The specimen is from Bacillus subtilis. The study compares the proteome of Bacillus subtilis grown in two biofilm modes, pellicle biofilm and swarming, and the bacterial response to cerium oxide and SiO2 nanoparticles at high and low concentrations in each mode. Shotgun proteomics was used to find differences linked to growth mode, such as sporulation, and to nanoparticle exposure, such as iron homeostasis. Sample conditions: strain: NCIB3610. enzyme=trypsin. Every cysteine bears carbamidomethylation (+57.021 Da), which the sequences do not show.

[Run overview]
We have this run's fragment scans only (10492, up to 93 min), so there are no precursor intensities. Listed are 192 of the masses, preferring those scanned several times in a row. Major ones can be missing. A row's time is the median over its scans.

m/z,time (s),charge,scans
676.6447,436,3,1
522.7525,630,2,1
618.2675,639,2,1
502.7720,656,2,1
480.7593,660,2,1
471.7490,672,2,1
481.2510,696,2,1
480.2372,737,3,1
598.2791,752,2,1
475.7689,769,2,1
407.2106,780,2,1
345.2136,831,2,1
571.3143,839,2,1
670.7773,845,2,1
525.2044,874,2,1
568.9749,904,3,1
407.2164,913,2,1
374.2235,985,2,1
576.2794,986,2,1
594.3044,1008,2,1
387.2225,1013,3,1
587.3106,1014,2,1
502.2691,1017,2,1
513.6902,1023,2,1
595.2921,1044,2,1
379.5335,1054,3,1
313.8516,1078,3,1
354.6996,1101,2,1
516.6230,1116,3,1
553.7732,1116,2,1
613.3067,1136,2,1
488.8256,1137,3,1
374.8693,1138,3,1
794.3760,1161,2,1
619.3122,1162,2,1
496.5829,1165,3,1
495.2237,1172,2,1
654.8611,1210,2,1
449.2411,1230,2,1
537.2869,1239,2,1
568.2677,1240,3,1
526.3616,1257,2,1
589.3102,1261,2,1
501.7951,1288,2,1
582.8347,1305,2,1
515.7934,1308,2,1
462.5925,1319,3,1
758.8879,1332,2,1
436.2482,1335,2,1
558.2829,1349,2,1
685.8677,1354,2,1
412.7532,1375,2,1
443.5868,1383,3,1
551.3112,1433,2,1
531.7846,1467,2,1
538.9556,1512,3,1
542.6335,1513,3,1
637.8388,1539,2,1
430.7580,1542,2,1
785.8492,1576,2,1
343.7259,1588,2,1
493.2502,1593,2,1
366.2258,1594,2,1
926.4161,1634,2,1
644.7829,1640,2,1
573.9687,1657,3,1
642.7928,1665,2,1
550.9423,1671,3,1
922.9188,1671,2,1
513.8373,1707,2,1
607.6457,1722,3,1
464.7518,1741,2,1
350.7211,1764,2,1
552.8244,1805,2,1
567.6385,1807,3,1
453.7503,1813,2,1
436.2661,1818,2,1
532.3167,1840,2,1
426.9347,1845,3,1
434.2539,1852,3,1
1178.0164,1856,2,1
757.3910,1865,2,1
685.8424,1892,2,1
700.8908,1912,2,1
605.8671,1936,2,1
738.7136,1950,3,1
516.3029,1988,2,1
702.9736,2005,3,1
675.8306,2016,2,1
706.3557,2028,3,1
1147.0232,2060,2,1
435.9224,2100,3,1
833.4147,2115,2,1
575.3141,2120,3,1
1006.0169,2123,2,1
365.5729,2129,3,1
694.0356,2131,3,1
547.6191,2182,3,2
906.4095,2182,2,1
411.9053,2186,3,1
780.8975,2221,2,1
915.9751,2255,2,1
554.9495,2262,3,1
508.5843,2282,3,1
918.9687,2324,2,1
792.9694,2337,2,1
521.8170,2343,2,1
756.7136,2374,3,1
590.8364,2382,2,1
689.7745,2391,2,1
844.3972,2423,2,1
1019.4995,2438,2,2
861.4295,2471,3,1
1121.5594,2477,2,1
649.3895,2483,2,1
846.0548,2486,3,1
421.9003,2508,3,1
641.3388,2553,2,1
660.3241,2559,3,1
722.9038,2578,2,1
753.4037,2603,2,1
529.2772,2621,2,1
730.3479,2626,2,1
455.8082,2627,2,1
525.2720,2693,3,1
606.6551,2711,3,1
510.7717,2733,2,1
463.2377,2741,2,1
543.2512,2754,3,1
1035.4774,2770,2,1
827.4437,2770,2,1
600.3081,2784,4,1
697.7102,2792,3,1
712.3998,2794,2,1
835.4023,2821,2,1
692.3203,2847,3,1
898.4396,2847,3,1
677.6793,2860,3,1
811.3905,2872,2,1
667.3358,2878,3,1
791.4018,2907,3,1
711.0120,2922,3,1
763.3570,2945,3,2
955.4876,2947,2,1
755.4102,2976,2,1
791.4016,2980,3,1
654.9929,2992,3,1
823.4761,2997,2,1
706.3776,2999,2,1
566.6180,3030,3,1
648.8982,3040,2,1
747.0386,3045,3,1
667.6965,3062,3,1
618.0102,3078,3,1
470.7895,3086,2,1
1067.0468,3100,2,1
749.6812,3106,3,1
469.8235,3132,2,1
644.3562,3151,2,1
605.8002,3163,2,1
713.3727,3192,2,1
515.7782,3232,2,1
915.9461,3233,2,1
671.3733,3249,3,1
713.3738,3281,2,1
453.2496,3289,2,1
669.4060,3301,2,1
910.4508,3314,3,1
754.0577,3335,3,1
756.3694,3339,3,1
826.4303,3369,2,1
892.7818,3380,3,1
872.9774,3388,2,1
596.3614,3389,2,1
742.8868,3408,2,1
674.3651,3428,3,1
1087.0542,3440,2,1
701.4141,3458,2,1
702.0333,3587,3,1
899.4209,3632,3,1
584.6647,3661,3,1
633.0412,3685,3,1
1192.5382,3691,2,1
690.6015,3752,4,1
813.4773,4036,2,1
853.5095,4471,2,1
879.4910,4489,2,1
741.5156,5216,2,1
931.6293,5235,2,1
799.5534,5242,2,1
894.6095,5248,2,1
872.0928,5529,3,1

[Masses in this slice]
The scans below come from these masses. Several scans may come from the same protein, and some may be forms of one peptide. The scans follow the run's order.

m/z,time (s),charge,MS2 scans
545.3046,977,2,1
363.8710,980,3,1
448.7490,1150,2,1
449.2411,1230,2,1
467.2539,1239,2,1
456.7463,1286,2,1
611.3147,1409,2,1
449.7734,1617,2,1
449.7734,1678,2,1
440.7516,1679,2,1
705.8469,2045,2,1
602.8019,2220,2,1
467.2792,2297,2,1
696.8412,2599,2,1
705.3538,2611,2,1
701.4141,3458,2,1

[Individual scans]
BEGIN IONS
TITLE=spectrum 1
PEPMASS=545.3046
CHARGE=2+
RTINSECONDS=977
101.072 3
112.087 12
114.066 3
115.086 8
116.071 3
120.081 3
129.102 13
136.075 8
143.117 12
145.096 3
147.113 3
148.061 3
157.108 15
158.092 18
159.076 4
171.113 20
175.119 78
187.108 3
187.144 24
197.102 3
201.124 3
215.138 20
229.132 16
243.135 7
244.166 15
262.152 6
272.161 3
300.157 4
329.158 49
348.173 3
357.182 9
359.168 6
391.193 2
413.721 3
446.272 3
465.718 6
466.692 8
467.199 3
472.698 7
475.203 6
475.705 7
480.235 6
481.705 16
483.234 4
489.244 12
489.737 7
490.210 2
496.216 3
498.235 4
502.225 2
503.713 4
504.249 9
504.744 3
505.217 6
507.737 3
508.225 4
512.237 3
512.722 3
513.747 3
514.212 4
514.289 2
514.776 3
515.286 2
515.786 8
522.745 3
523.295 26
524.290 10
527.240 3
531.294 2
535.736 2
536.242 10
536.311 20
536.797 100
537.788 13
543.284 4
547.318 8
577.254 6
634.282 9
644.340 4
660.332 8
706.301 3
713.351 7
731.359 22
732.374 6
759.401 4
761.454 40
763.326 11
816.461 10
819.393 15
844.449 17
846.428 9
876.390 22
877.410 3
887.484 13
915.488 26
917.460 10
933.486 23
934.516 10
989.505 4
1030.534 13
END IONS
Candidate sequences:
1) RGDTLTSIAR	99%
Source protein: Cortical fragment-lytic enzyme (sleL, P37531)
Peak identities: imm(R-NH3) 112.087, y1-H2O 157.108, y1-NH3 158.092, y1 175.119, internal TL-CO 187.144, b2-NH3 197.102, internal SI 201.124, internal TL 215.138, y2-NH3 229.132, internal SIA 272.161, b3 329.158, b7-H2O++ 357.182, b8-H2O++ 413.721, y4 446.272, precursor-NH3++ 536.797, b5 543.284, y5 547.318, b6 644.340, b7-H2O 713.351, b7 731.359, y7 761.454, a8 816.461, b8 844.449, b9 915.488, y9 933.486

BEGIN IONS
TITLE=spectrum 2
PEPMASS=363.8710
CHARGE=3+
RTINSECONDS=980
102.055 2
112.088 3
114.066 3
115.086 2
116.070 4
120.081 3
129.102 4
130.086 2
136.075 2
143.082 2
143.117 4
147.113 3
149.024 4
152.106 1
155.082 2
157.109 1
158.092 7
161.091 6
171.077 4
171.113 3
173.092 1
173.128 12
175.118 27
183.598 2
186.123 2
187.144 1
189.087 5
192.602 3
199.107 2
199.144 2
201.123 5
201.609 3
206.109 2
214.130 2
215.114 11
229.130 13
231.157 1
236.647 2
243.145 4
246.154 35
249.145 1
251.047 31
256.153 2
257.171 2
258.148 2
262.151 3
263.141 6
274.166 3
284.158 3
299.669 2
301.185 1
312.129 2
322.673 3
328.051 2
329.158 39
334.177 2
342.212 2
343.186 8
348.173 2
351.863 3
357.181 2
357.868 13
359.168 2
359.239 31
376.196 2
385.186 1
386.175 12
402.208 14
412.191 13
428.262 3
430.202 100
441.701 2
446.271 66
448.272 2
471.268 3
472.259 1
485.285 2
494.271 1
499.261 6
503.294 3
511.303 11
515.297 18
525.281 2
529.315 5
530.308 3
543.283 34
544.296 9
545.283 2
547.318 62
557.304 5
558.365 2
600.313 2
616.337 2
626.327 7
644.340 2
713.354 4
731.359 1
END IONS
Same neutral mass as scan 1, in a different charge state and at about the same time. Shared peaks include scan 1's b3, b5, b6, b7, y1, y4 and y5.
Candidate sequences:
1) RGDTLTSIAR	99%
Source protein: Cortical fragment-lytic enzyme (sleL, P37531)
Peak identities: imm(R-NH3) 112.088, y1-H2O 157.109, y1-NH3 158.092, internal TS-CO 161.091, internal TS-H2O 171.077, internal SI-CO 173.128, y1 175.118, internal TS 189.087, internal SI 201.123, b2 214.130, y2-NH3 229.130, y2 246.154, b5-H2O++ 263.141, y5++ 274.166, b3-NH3 312.129, b6++ 322.673, b3 329.158, y3-NH3 342.212, b7-H2O++ 357.181, precursor-H2O+++ 357.868, y3 359.239, a4 402.208, b4-H2O 412.191, y4-H2O 428.262, b4 430.202, y4 446.271, b5-H2O 525.281, y5-H2O 529.315, b5 543.283, y5 547.318, a6 616.337, b6-H2O 626.327, b6 644.340, b7-H2O 713.354, b7 731.359

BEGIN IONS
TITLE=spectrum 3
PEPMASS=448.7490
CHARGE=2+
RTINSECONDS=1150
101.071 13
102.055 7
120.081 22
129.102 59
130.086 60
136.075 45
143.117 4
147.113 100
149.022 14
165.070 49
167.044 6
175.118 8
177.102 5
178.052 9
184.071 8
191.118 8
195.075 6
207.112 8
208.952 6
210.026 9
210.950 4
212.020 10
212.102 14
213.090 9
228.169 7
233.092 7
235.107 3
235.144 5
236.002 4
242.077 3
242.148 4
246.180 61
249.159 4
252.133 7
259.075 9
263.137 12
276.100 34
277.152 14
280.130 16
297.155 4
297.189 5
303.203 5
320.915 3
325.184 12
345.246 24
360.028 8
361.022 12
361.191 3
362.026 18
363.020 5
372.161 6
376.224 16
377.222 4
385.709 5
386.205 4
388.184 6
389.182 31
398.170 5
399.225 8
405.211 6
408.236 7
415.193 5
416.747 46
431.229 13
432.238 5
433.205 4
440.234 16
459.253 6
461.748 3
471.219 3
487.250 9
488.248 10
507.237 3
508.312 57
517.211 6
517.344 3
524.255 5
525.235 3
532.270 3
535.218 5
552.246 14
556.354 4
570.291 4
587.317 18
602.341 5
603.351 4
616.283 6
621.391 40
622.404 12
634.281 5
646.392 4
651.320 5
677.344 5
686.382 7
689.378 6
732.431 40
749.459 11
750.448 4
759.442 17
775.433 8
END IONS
Candidate sequences:
1) M[Oxidation]QIYVVK	99%
Source protein: Cortical fragment-lytic enzyme (sleL, P37531)
Peak identities: imm(Q) 101.071, y1-H2O 129.102, y1-NH3 130.086, imm(Y) 136.075, y1 147.113, b2-CH4SO 212.102, y2-H2O 228.169, internal YV-CO 235.144, internal QI 242.148, y2 246.180, internal IY-CO 249.159, b2-NH3 259.075, internal YV 263.137, b2 276.100, internal IY 277.152, b3-CH4SO 325.184, y3 345.246, a3 361.191, b3-NH3 372.161, internal IYV 376.224, b3 389.182, internal QIY 405.211, precursor-CH4SO++ 416.747, precursor-NH3++ 440.234, b4-CH4SO 488.248, y4 508.312, a4 524.255, b4-NH3 535.218, b4 552.246, b5-CH4SO 587.317, y5 621.391, b5-NH3 634.281, b5 651.320, b6-CH4SO 686.382, y6-NH3 732.431, y6 749.459

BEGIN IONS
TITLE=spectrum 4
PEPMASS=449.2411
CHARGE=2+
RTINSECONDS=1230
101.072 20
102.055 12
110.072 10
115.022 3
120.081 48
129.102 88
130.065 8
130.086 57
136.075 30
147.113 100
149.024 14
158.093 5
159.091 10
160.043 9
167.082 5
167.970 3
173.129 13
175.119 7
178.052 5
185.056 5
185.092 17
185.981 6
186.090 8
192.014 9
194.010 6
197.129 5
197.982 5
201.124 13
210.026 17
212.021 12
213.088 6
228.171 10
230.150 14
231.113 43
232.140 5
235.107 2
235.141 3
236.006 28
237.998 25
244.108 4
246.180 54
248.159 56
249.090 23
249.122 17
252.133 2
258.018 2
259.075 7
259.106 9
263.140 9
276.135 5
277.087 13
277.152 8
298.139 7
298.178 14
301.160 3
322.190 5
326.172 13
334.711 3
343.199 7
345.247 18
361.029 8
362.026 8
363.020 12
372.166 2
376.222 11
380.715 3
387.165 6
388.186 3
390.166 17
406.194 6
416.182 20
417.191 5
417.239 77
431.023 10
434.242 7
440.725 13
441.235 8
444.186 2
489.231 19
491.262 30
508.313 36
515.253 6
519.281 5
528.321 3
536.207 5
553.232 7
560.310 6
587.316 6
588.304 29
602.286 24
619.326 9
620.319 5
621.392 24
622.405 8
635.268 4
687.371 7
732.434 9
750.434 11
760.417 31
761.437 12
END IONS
Relative to scan 3, the neutral mass is about 0.98 Da heavier. Shared peaks include that scan's y1, y2, y3, y4 and y5. Shifted by that mass: that scan's b2 to 277.087, b3 to 390.166, b4 to 553.232, y6 to 750.434.
Candidate sequences:
1) M[Oxidation]Q[Deamidated]IYVVK	99%
Source protein: Cortical fragment-lytic enzyme (sleL, P37531)
Peak identities: y1-H2O 129.102, y1-NH3 130.086, imm(Y) 136.075, y1 147.113, b2-CH4SO 213.088, y2-H2O 228.171, y2 246.180, a2 249.090, b2-H2O 259.075, b2 277.087, y3 345.247, b3-H2O 372.166, internal IYV 376.222, b3 390.166, internal Q[Deamidated]IY 406.194, precursor-CH4SO++ 417.239, precursor-NH3++ 440.725, b4-CH4SO 489.231, y4 508.313, b4-NH3 536.207, b4 553.232, b5-CH4SO 588.304, y5 621.392, b5-NH3 635.268, b6-CH4SO 687.371, y6 750.434

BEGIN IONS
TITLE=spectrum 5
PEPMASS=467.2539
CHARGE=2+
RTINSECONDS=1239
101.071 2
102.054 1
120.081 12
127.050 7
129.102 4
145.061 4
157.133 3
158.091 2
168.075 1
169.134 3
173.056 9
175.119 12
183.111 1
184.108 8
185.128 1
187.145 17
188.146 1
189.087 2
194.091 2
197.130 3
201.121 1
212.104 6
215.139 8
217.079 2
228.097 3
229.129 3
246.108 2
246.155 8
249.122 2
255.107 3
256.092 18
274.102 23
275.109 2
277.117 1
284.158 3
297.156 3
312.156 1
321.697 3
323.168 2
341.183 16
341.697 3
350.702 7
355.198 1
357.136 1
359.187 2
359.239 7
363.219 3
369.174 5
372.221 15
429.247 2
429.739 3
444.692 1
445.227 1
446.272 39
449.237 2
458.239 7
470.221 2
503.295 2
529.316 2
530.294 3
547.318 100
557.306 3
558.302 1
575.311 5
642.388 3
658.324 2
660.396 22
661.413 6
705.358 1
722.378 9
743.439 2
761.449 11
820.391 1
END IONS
Against scan 2, this peptide measures about 156.10 Da lighter. Recurring here: that scan's y1, y2, y3, y4 and y5. Moved by the same mass: scan 2's b3 to 173.056 (b2 here), b4 to 274.102 (b3 here).
Candidate sequences:
1) GDTLTSIAR	99%
Source protein: Cortical fragment-lytic enzyme (sleL, P37531) (or a close relative)
Peak identities: a2 145.061, internal IA-CO 157.133, y1-NH3 158.091, b2 173.056, y1 175.119, internal SI-H2O 183.111, internal IA 185.128, internal TL-CO 187.145, internal TL-CO isotope 188.146, internal TS 189.087, internal TL-H2O 197.130, internal SI 201.121, internal TL 215.139, internal DT 217.079, y2-NH3 229.129, a3 246.108, y2 246.155, b3-H2O 256.092, b3 274.102, y6-H2O++ 321.697, y3 359.239, b4-H2O 369.174, y7-H2O++ 372.221, y4-NH3 429.247, y8-H2O++ 429.739, y4 446.272, b5-H2O 470.221, y5-H2O 529.316, y5-NH3 530.294, y5 547.318, y6-H2O 642.388, y6 660.396, y7-H2O 743.439, y7 761.449

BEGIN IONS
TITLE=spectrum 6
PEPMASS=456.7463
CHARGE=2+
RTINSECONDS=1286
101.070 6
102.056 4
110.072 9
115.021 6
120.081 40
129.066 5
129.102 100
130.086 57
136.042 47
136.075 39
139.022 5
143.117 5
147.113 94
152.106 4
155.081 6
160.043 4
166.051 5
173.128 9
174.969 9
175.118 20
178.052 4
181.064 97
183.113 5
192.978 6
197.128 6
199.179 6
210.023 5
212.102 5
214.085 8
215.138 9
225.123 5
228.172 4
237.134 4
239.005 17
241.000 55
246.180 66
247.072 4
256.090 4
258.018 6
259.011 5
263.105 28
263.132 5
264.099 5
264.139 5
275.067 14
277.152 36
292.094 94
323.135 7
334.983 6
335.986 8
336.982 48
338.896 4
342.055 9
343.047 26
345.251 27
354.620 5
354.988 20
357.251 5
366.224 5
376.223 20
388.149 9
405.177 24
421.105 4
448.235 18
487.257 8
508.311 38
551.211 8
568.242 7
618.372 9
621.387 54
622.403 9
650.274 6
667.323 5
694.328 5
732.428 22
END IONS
Against scan 3, this peptide measures about 15.99 Da heavier. Shared peaks include scan 3's y1, y2, y3, y4 and y5. Moved by the same mass: scan 3's b2 to 292.094, b3 to 405.177, b4 to 568.242, b5 to 667.323.
Candidate sequences:
1) M[Dioxidation]QIYVVK	90%
Source protein: Cortical fragment-lytic enzyme (sleL, P37531)
Peak identities: imm(Q) 101.070, y1-H2O 129.102, y1-NH3 130.086, a1 136.042, imm(Y) 136.075, y1 147.113, y2-H2O 228.172, y2 246.180, a2 264.099, b2-NH3 275.067, internal IY 277.152, b2 292.094, y3 345.251, internal IYV 376.223, b3-NH3 388.149, b3 405.177, precursor-NH3++ 448.235, y4 508.311, b4-NH3 551.211, b4 568.242, y5 621.387, b5-NH3 650.274, b5 667.323, y6-NH3 732.428

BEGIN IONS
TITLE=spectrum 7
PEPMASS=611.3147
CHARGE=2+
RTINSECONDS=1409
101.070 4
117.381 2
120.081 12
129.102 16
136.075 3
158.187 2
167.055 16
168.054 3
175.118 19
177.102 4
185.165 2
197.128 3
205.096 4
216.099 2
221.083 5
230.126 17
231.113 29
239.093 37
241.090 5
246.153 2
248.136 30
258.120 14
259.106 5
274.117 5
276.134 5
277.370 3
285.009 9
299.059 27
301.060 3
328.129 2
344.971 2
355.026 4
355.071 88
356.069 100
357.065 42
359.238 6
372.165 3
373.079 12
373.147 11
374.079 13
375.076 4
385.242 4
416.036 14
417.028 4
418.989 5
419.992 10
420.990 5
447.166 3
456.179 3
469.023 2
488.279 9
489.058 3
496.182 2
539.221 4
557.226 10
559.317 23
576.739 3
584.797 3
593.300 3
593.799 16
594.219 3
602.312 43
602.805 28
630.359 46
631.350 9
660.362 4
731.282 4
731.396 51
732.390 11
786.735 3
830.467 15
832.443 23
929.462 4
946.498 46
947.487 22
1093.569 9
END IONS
Candidate sequences:
1) QFNTTAAELAR	99%
Source protein: Cortical fragment-lytic enzyme (sleL, P37531)
Peak identities: a1 101.070, imm(F) 120.081, y1 175.118, y2 246.153, a2 248.136, b2-H2O 258.120, b2-NH3 259.106, b2 276.134, y3 359.238, b3-H2O 372.165, b3-NH3 373.147, y4 488.279, y5 559.317, precursor-H2O++ 602.312, precursor-NH3++ 602.805, y6 630.359, y7 731.396, y8 832.443, y9-NH3 929.462, y9 946.498, y10 1093.569

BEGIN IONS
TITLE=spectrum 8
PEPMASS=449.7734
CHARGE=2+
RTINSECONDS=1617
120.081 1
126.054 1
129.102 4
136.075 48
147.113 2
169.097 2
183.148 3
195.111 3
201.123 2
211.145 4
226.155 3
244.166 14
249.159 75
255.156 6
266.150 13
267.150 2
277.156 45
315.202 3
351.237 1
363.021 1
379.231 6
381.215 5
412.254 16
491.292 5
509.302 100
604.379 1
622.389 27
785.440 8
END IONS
Candidate sequences:
1) LYIPPAPK	99%
Source protein: Cortical fragment-lytic enzyme (sleL, P37531)
Peak identities: y1-H2O 129.102, imm(Y) 136.075, y1 147.113, internal PA 169.097, internal IP-CO 183.148, internal PP 195.111, internal IP 211.145, y2-H2O 226.155, y2 244.166, a2 249.159, y5++ 255.156, internal PPA 266.150, b2 277.156, y3 315.202, internal IPPA 379.231, y4 412.254, y5 509.302, y6 622.389, y7 785.440

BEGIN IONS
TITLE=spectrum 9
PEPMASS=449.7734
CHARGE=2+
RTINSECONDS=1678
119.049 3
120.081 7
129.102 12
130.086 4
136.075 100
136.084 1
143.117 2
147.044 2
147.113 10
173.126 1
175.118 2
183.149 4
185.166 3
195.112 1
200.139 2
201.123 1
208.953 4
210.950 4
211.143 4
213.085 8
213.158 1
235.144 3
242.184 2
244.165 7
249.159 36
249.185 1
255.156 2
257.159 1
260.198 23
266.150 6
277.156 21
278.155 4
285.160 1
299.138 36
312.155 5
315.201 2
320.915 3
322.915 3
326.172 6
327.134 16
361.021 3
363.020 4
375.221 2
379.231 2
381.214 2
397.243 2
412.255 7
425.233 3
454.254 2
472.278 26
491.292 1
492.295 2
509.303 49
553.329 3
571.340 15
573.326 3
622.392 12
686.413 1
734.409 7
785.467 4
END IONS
The same precursor as scan 8. Recurring here: that scan's b2, y1, y2, y3, y4, y5, y5++ and y6.
Candidate sequences:
1) LYIPPAPK	99%
Source protein: Cortical fragment-lytic enzyme (sleL, P37531)
Peak identities: y1-H2O 129.102, y1-NH3 130.086, imm(Y) 136.075, y1 147.113, internal IP-CO 183.149, internal PP 195.112, internal IP 211.143, y2 244.165, a2 249.159, y5++ 255.156, internal PPA 266.150, b2 277.156, y3 315.201, internal IPPA 379.231, y4 412.255, y5 509.303, y6 622.392, y7 785.467

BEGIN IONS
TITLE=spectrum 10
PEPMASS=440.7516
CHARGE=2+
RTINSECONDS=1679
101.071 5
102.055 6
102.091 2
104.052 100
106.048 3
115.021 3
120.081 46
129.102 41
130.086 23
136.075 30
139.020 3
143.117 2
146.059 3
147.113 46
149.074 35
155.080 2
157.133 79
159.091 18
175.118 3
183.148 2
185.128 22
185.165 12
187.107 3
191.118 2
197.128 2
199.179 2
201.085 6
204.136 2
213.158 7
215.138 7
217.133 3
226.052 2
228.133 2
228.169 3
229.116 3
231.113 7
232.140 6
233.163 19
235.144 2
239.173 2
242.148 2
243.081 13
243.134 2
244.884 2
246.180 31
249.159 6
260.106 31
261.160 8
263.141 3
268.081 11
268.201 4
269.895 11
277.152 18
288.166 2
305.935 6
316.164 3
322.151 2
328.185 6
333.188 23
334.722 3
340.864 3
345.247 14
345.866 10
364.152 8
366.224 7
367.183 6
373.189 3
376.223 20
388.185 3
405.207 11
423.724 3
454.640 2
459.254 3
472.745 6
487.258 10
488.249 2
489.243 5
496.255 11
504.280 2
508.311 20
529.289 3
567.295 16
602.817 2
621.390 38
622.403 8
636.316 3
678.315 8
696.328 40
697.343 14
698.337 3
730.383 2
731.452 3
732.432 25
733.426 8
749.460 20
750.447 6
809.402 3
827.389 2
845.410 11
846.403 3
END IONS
Compared with scan 3, this peptide measures about 15.99 Da lighter. Recurring here: that scan's y1, y2, y3, y4, y5 and y6. Moved by the same mass: that scan's b2 to 260.106, b3 to 373.189.
Candidate sequences:
1) MQIYVVK	99%
Source protein: Cortical fragment-lytic enzyme (sleL, P37531)
Peak identities: imm(Q) 101.071, imm(M) 104.052, y1-H2O 129.102, y1-NH3 130.086, imm(Y) 136.075, y1 147.113, y2-H2O 228.169, b2-NH3 243.081, y2 246.180, b2 260.106, y3 345.247, b3 373.189, internal IYV 376.223, internal QIYV 504.280, y4 508.311, y5 621.390, y6-NH3 732.432, y6 749.460

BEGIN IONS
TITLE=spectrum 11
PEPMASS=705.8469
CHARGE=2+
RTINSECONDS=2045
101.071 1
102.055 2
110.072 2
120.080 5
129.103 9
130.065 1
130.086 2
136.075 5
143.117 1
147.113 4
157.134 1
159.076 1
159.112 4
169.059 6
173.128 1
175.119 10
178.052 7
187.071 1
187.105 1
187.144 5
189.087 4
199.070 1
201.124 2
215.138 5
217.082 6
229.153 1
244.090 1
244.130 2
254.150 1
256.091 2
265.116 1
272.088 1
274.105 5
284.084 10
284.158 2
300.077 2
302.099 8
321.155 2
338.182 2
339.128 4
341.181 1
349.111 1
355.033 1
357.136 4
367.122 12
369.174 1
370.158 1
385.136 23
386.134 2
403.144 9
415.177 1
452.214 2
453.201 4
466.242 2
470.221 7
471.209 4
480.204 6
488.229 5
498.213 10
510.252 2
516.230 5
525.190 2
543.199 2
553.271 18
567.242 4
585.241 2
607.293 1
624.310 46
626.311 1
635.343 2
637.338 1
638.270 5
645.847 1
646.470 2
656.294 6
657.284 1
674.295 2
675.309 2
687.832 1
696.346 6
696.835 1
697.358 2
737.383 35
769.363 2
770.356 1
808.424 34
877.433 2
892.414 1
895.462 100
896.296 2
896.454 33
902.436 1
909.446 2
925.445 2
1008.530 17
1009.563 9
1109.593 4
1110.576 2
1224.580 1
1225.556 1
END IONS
Candidate sequences:
1) Q[Deamidated]GDTLSAIASQYR	99%
Source protein: Cortical fragment-lytic enzyme (sleL, P37531)
Peak identities: imm(Q) 101.071, a1 102.055, imm(Y) 136.075, a2 159.076, b2-H2O 169.059, internal LS-CO 173.128, y1 175.119, b2 187.071, internal TL-CO 187.144, internal DT-CO 189.087, internal DT-H2O 199.070, internal LS 201.124, internal TL 215.138, internal DT 217.082, a3 274.105, b3-H2O 284.084, b3 302.099, y2-NH3 321.155, y2 338.182, b4-H2O 385.136, b4 403.144, y3 466.242, b5-H2O 498.213, b5 516.230, y4 553.271, b6-H2O 585.241, y5 624.310, b7-H2O 656.294, b7 674.295, precursor-H2O++ 696.835, y6 737.383, b8-H2O 769.363, b8-NH3 770.356, y7 808.424, y8 895.462, y9 1008.530, y10 1109.593

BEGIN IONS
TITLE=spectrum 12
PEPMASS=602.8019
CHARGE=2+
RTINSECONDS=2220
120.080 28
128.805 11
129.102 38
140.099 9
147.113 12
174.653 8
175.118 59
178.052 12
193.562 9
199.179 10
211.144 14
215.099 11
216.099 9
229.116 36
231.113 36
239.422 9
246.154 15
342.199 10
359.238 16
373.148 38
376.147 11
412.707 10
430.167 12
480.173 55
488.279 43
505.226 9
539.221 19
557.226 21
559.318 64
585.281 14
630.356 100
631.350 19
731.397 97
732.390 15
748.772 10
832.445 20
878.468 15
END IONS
Compared with scan 7, the neutral mass is about 17.03 Da lighter. Shared peaks include scan 7's y1, y2, y3, y4, y5, y6, y7 and y8.
Candidate sequences:
1) [Gln->pyro-Glu]-QFNTTAAELAR	99%
Source protein: Cortical fragment-lytic enzyme (sleL, P37531)
Peak identities: imm(F) 120.080, y1 175.118, a2 231.113, y2 246.154, y3 359.238, b3 373.148, y4 488.279, b5-H2O 557.226, y5 559.318, y6 630.356, y7 731.397, y8 832.445

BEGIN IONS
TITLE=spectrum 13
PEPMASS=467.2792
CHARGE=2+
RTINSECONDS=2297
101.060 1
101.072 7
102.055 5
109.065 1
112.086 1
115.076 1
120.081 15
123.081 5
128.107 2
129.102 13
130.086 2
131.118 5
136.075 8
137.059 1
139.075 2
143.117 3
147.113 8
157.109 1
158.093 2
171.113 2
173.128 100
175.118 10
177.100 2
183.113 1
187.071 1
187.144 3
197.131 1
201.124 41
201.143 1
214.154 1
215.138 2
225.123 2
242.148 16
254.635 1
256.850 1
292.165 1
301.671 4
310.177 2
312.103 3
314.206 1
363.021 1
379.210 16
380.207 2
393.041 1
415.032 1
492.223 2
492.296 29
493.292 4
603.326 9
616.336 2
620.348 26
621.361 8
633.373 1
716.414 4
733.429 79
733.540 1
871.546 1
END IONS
Candidate sequences:
1) TVLQIGFR	99%
Source protein: Cortical fragment-lytic enzyme (sleL, P37531)
Peak identities: imm(Q) 101.072, imm(R-NH3) 112.086, imm(F) 120.081, internal IG-CO 143.117, y1-H2O 157.109, y1-NH3 158.093, internal IG 171.113, a2 173.128, y1 175.118, b2-H2O 183.113, b2 201.124, internal LQ-CO 214.154, internal LQ 242.148, b3 314.206, y3 379.210, y4 492.296, y5-NH3 603.326, y5 620.348, y6-NH3 716.414, y6 733.429

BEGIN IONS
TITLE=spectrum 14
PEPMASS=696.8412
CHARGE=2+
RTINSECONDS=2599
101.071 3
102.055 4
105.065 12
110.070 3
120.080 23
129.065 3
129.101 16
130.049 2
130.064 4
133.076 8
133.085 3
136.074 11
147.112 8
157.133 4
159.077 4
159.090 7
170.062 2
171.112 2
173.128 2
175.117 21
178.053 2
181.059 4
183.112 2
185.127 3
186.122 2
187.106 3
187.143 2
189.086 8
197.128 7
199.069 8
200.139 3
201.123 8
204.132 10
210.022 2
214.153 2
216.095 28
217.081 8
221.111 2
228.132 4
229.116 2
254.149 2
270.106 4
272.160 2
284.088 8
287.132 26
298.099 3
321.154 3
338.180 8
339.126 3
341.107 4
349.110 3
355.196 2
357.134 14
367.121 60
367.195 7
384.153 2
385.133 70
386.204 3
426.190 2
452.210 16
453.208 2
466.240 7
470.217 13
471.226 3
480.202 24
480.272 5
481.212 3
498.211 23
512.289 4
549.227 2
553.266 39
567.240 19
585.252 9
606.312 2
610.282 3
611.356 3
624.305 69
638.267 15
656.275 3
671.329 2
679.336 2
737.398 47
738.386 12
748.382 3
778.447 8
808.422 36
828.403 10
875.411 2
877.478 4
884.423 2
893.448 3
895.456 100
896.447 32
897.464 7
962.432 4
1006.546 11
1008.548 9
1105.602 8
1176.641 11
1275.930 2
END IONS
Against scan 11, this peptide measures about 18.01 Da lighter. The peaks in common include that scan's y2, y3, y4, y5, y6, y7, y8 and y9. Shifted by that mass: scan 11's b3 to 284.088, b4 to 385.133, b5 to 498.211, b7 to 656.275.
Candidate sequences:
1) [Gln->pyro-Glu]-QGDTLSAIASQYR	99%
Source protein: Cortical fragment-lytic enzyme (sleL, P37531)
Peak identities: imm(Q) 101.071, imm(Y) 136.074, internal AI-CO 157.133, internal SA 159.077, internal LS-CO 173.128, y1 175.117, internal LS-H2O 183.112, internal AI 185.127, internal DT-CO 189.086, internal DT-H2O 199.069, internal LS 201.123, internal SQ 216.095, internal DT 217.081, internal LSA-H2O 254.149, internal LSA 272.160, b3 284.088, internal ASQ 287.132, y2-NH3 321.154, y2 338.180, b4-H2O 367.121, b4 385.133, y3 466.240, b5-H2O 480.202, b5 498.211, y4 553.266, b6-H2O 567.240, b6 585.252, y5 624.305, b7-H2O 638.267, b7 656.275, y6 737.398, y7 808.422, y8 895.456, y9 1008.548

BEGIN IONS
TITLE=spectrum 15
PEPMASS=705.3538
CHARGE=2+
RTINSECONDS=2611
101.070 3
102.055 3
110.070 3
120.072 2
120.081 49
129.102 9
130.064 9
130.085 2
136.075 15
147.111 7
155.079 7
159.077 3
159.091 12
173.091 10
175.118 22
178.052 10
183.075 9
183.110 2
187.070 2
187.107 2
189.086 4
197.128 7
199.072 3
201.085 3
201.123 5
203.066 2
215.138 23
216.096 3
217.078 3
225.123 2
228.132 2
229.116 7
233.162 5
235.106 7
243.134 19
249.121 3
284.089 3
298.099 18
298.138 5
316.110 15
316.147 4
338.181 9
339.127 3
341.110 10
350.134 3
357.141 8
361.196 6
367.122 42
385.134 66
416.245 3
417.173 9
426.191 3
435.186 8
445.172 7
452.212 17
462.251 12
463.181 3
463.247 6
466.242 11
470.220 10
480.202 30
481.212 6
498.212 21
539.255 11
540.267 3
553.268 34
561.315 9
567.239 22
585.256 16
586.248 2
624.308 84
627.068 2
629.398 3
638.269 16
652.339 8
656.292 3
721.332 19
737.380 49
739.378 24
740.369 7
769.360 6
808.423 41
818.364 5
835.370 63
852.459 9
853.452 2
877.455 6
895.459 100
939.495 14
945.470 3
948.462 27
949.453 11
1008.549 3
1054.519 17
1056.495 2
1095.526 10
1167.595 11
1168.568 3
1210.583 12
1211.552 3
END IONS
Relative to scan 11, this peptide measures about 0.99 Da lighter. The peaks in common include that scan's y2, y3, y4, y5, y6, y7, y8 and y9.
Candidate sequences:
1) QGDTLSAIASQYR	99%
Source protein: Cortical fragment-lytic enzyme (sleL, P37531)
Peak identities: a1 101.070, imm(Y) 136.075, y1 175.118, b3-NH3 284.089, y2 338.181, b4-NH3 385.134, y3 466.242, b5-NH3 498.212, y4 553.268, b6-NH3 585.256, y5 624.308, b7-NH3 656.292, y6 737.380, b8-NH3 769.360, y7 808.423, y8-H2O 877.455, y8 895.459, y9 1008.549, b11-H2O 1054.519
Likely also present: EADFINCVTWR, charge 2, m/z 705.83; its peaks: b2 201.085, b3 316.110, y2 361.196, b4 463.181, y4 561.315, y7 948.462

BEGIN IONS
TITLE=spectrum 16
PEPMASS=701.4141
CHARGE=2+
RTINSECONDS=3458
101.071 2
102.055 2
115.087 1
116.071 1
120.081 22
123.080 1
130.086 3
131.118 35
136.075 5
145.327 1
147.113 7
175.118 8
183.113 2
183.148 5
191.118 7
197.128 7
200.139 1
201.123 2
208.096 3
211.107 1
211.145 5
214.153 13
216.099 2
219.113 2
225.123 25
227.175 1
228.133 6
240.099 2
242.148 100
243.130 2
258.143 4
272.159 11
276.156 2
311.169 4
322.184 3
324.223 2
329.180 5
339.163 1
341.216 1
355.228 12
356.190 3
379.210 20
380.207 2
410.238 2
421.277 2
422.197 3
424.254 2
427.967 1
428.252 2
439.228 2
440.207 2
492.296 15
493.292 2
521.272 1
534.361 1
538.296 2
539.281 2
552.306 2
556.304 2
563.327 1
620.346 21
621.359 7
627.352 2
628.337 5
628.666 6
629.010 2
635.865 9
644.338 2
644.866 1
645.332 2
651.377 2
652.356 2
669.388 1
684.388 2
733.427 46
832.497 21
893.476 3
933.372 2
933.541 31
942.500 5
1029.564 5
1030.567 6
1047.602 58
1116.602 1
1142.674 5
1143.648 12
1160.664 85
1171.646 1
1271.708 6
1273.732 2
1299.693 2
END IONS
Relative to scan 13, this peptide measures about 468.27 Da heavier. Recurring here: that scan's y1, y3, y4, y5 and y6. Moved by the same mass: that scan's b2 to 669.388 (b6 here).
Candidate sequences:
1) IQLNTVLQIGFR	99%
Source protein: Cortical fragment-lytic enzyme (sleL, P37531)
Peak identities: imm(Q) 101.071, imm(F) 120.081, y1 175.118, internal TV-H2O 183.113, internal LN-CO 200.139, internal TV 201.123, a2 214.153, b2-NH3 225.123, internal LN 228.133, b2 242.148, internal LNT-H2O 311.169, y2 322.184, internal LNT 329.180, internal VLQ 341.216, b3 355.228, internal QLN 356.190, y3 379.210, y4 492.296, b5-H2O 552.306, y5 620.346, y11-H2O++ 635.865, y11++ 644.866, b6-H2O 651.377, b6-NH3 652.356, b6 669.388, y6 733.427, y7 832.497, y8 933.541, y9-H2O 1029.564, y9-NH3 1030.567, y9 1047.602, y10-H2O 1142.674, y10-NH3 1143.648, y10 1160.664, y11-NH3 1271.708

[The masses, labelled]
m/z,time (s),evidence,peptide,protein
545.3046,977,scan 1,RGDTLTSIAR,sleL
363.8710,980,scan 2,RGDTLTSIAR,sleL
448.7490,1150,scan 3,M[Oxidation]QIYVVK,sleL
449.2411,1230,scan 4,M[Oxidation]Q[Deamidated]IYVVK,sleL
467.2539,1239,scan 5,GDTLTSIAR,sleL (or a close relative)
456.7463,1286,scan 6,M[Dioxidation]QIYVVK,sleL
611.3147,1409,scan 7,QFNTTAAELAR,sleL
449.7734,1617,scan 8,LYIPPAPK,sleL
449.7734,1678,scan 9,LYIPPAPK,sleL
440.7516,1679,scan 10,MQIYVVK,sleL
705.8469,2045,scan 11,Q[Deamidated]GDTLSAIASQYR,sleL
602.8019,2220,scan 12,[Gln->pyro-Glu]-QFNTTAAELAR,sleL
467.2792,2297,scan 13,TVLQIGFR,sleL
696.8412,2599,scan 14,[Gln->pyro-Glu]-QGDTLSAIASQYR,sleL
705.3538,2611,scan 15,QGDTLSAIASQYR,sleL
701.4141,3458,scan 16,IQLNTVLQIGFR,sleL

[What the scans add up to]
- Scans 1, 2, 3, 4, 5, 6, 7, 8, 9, 10, 11, 12, 13, 14, 15 and 16: 8 peptides of Cortical fragment-lytic enzyme (sleL, P37531). These scans cover residues 1-20, 57-77 and 81-100 of its 431 residues. 1 of the peptides could also come from a close relative.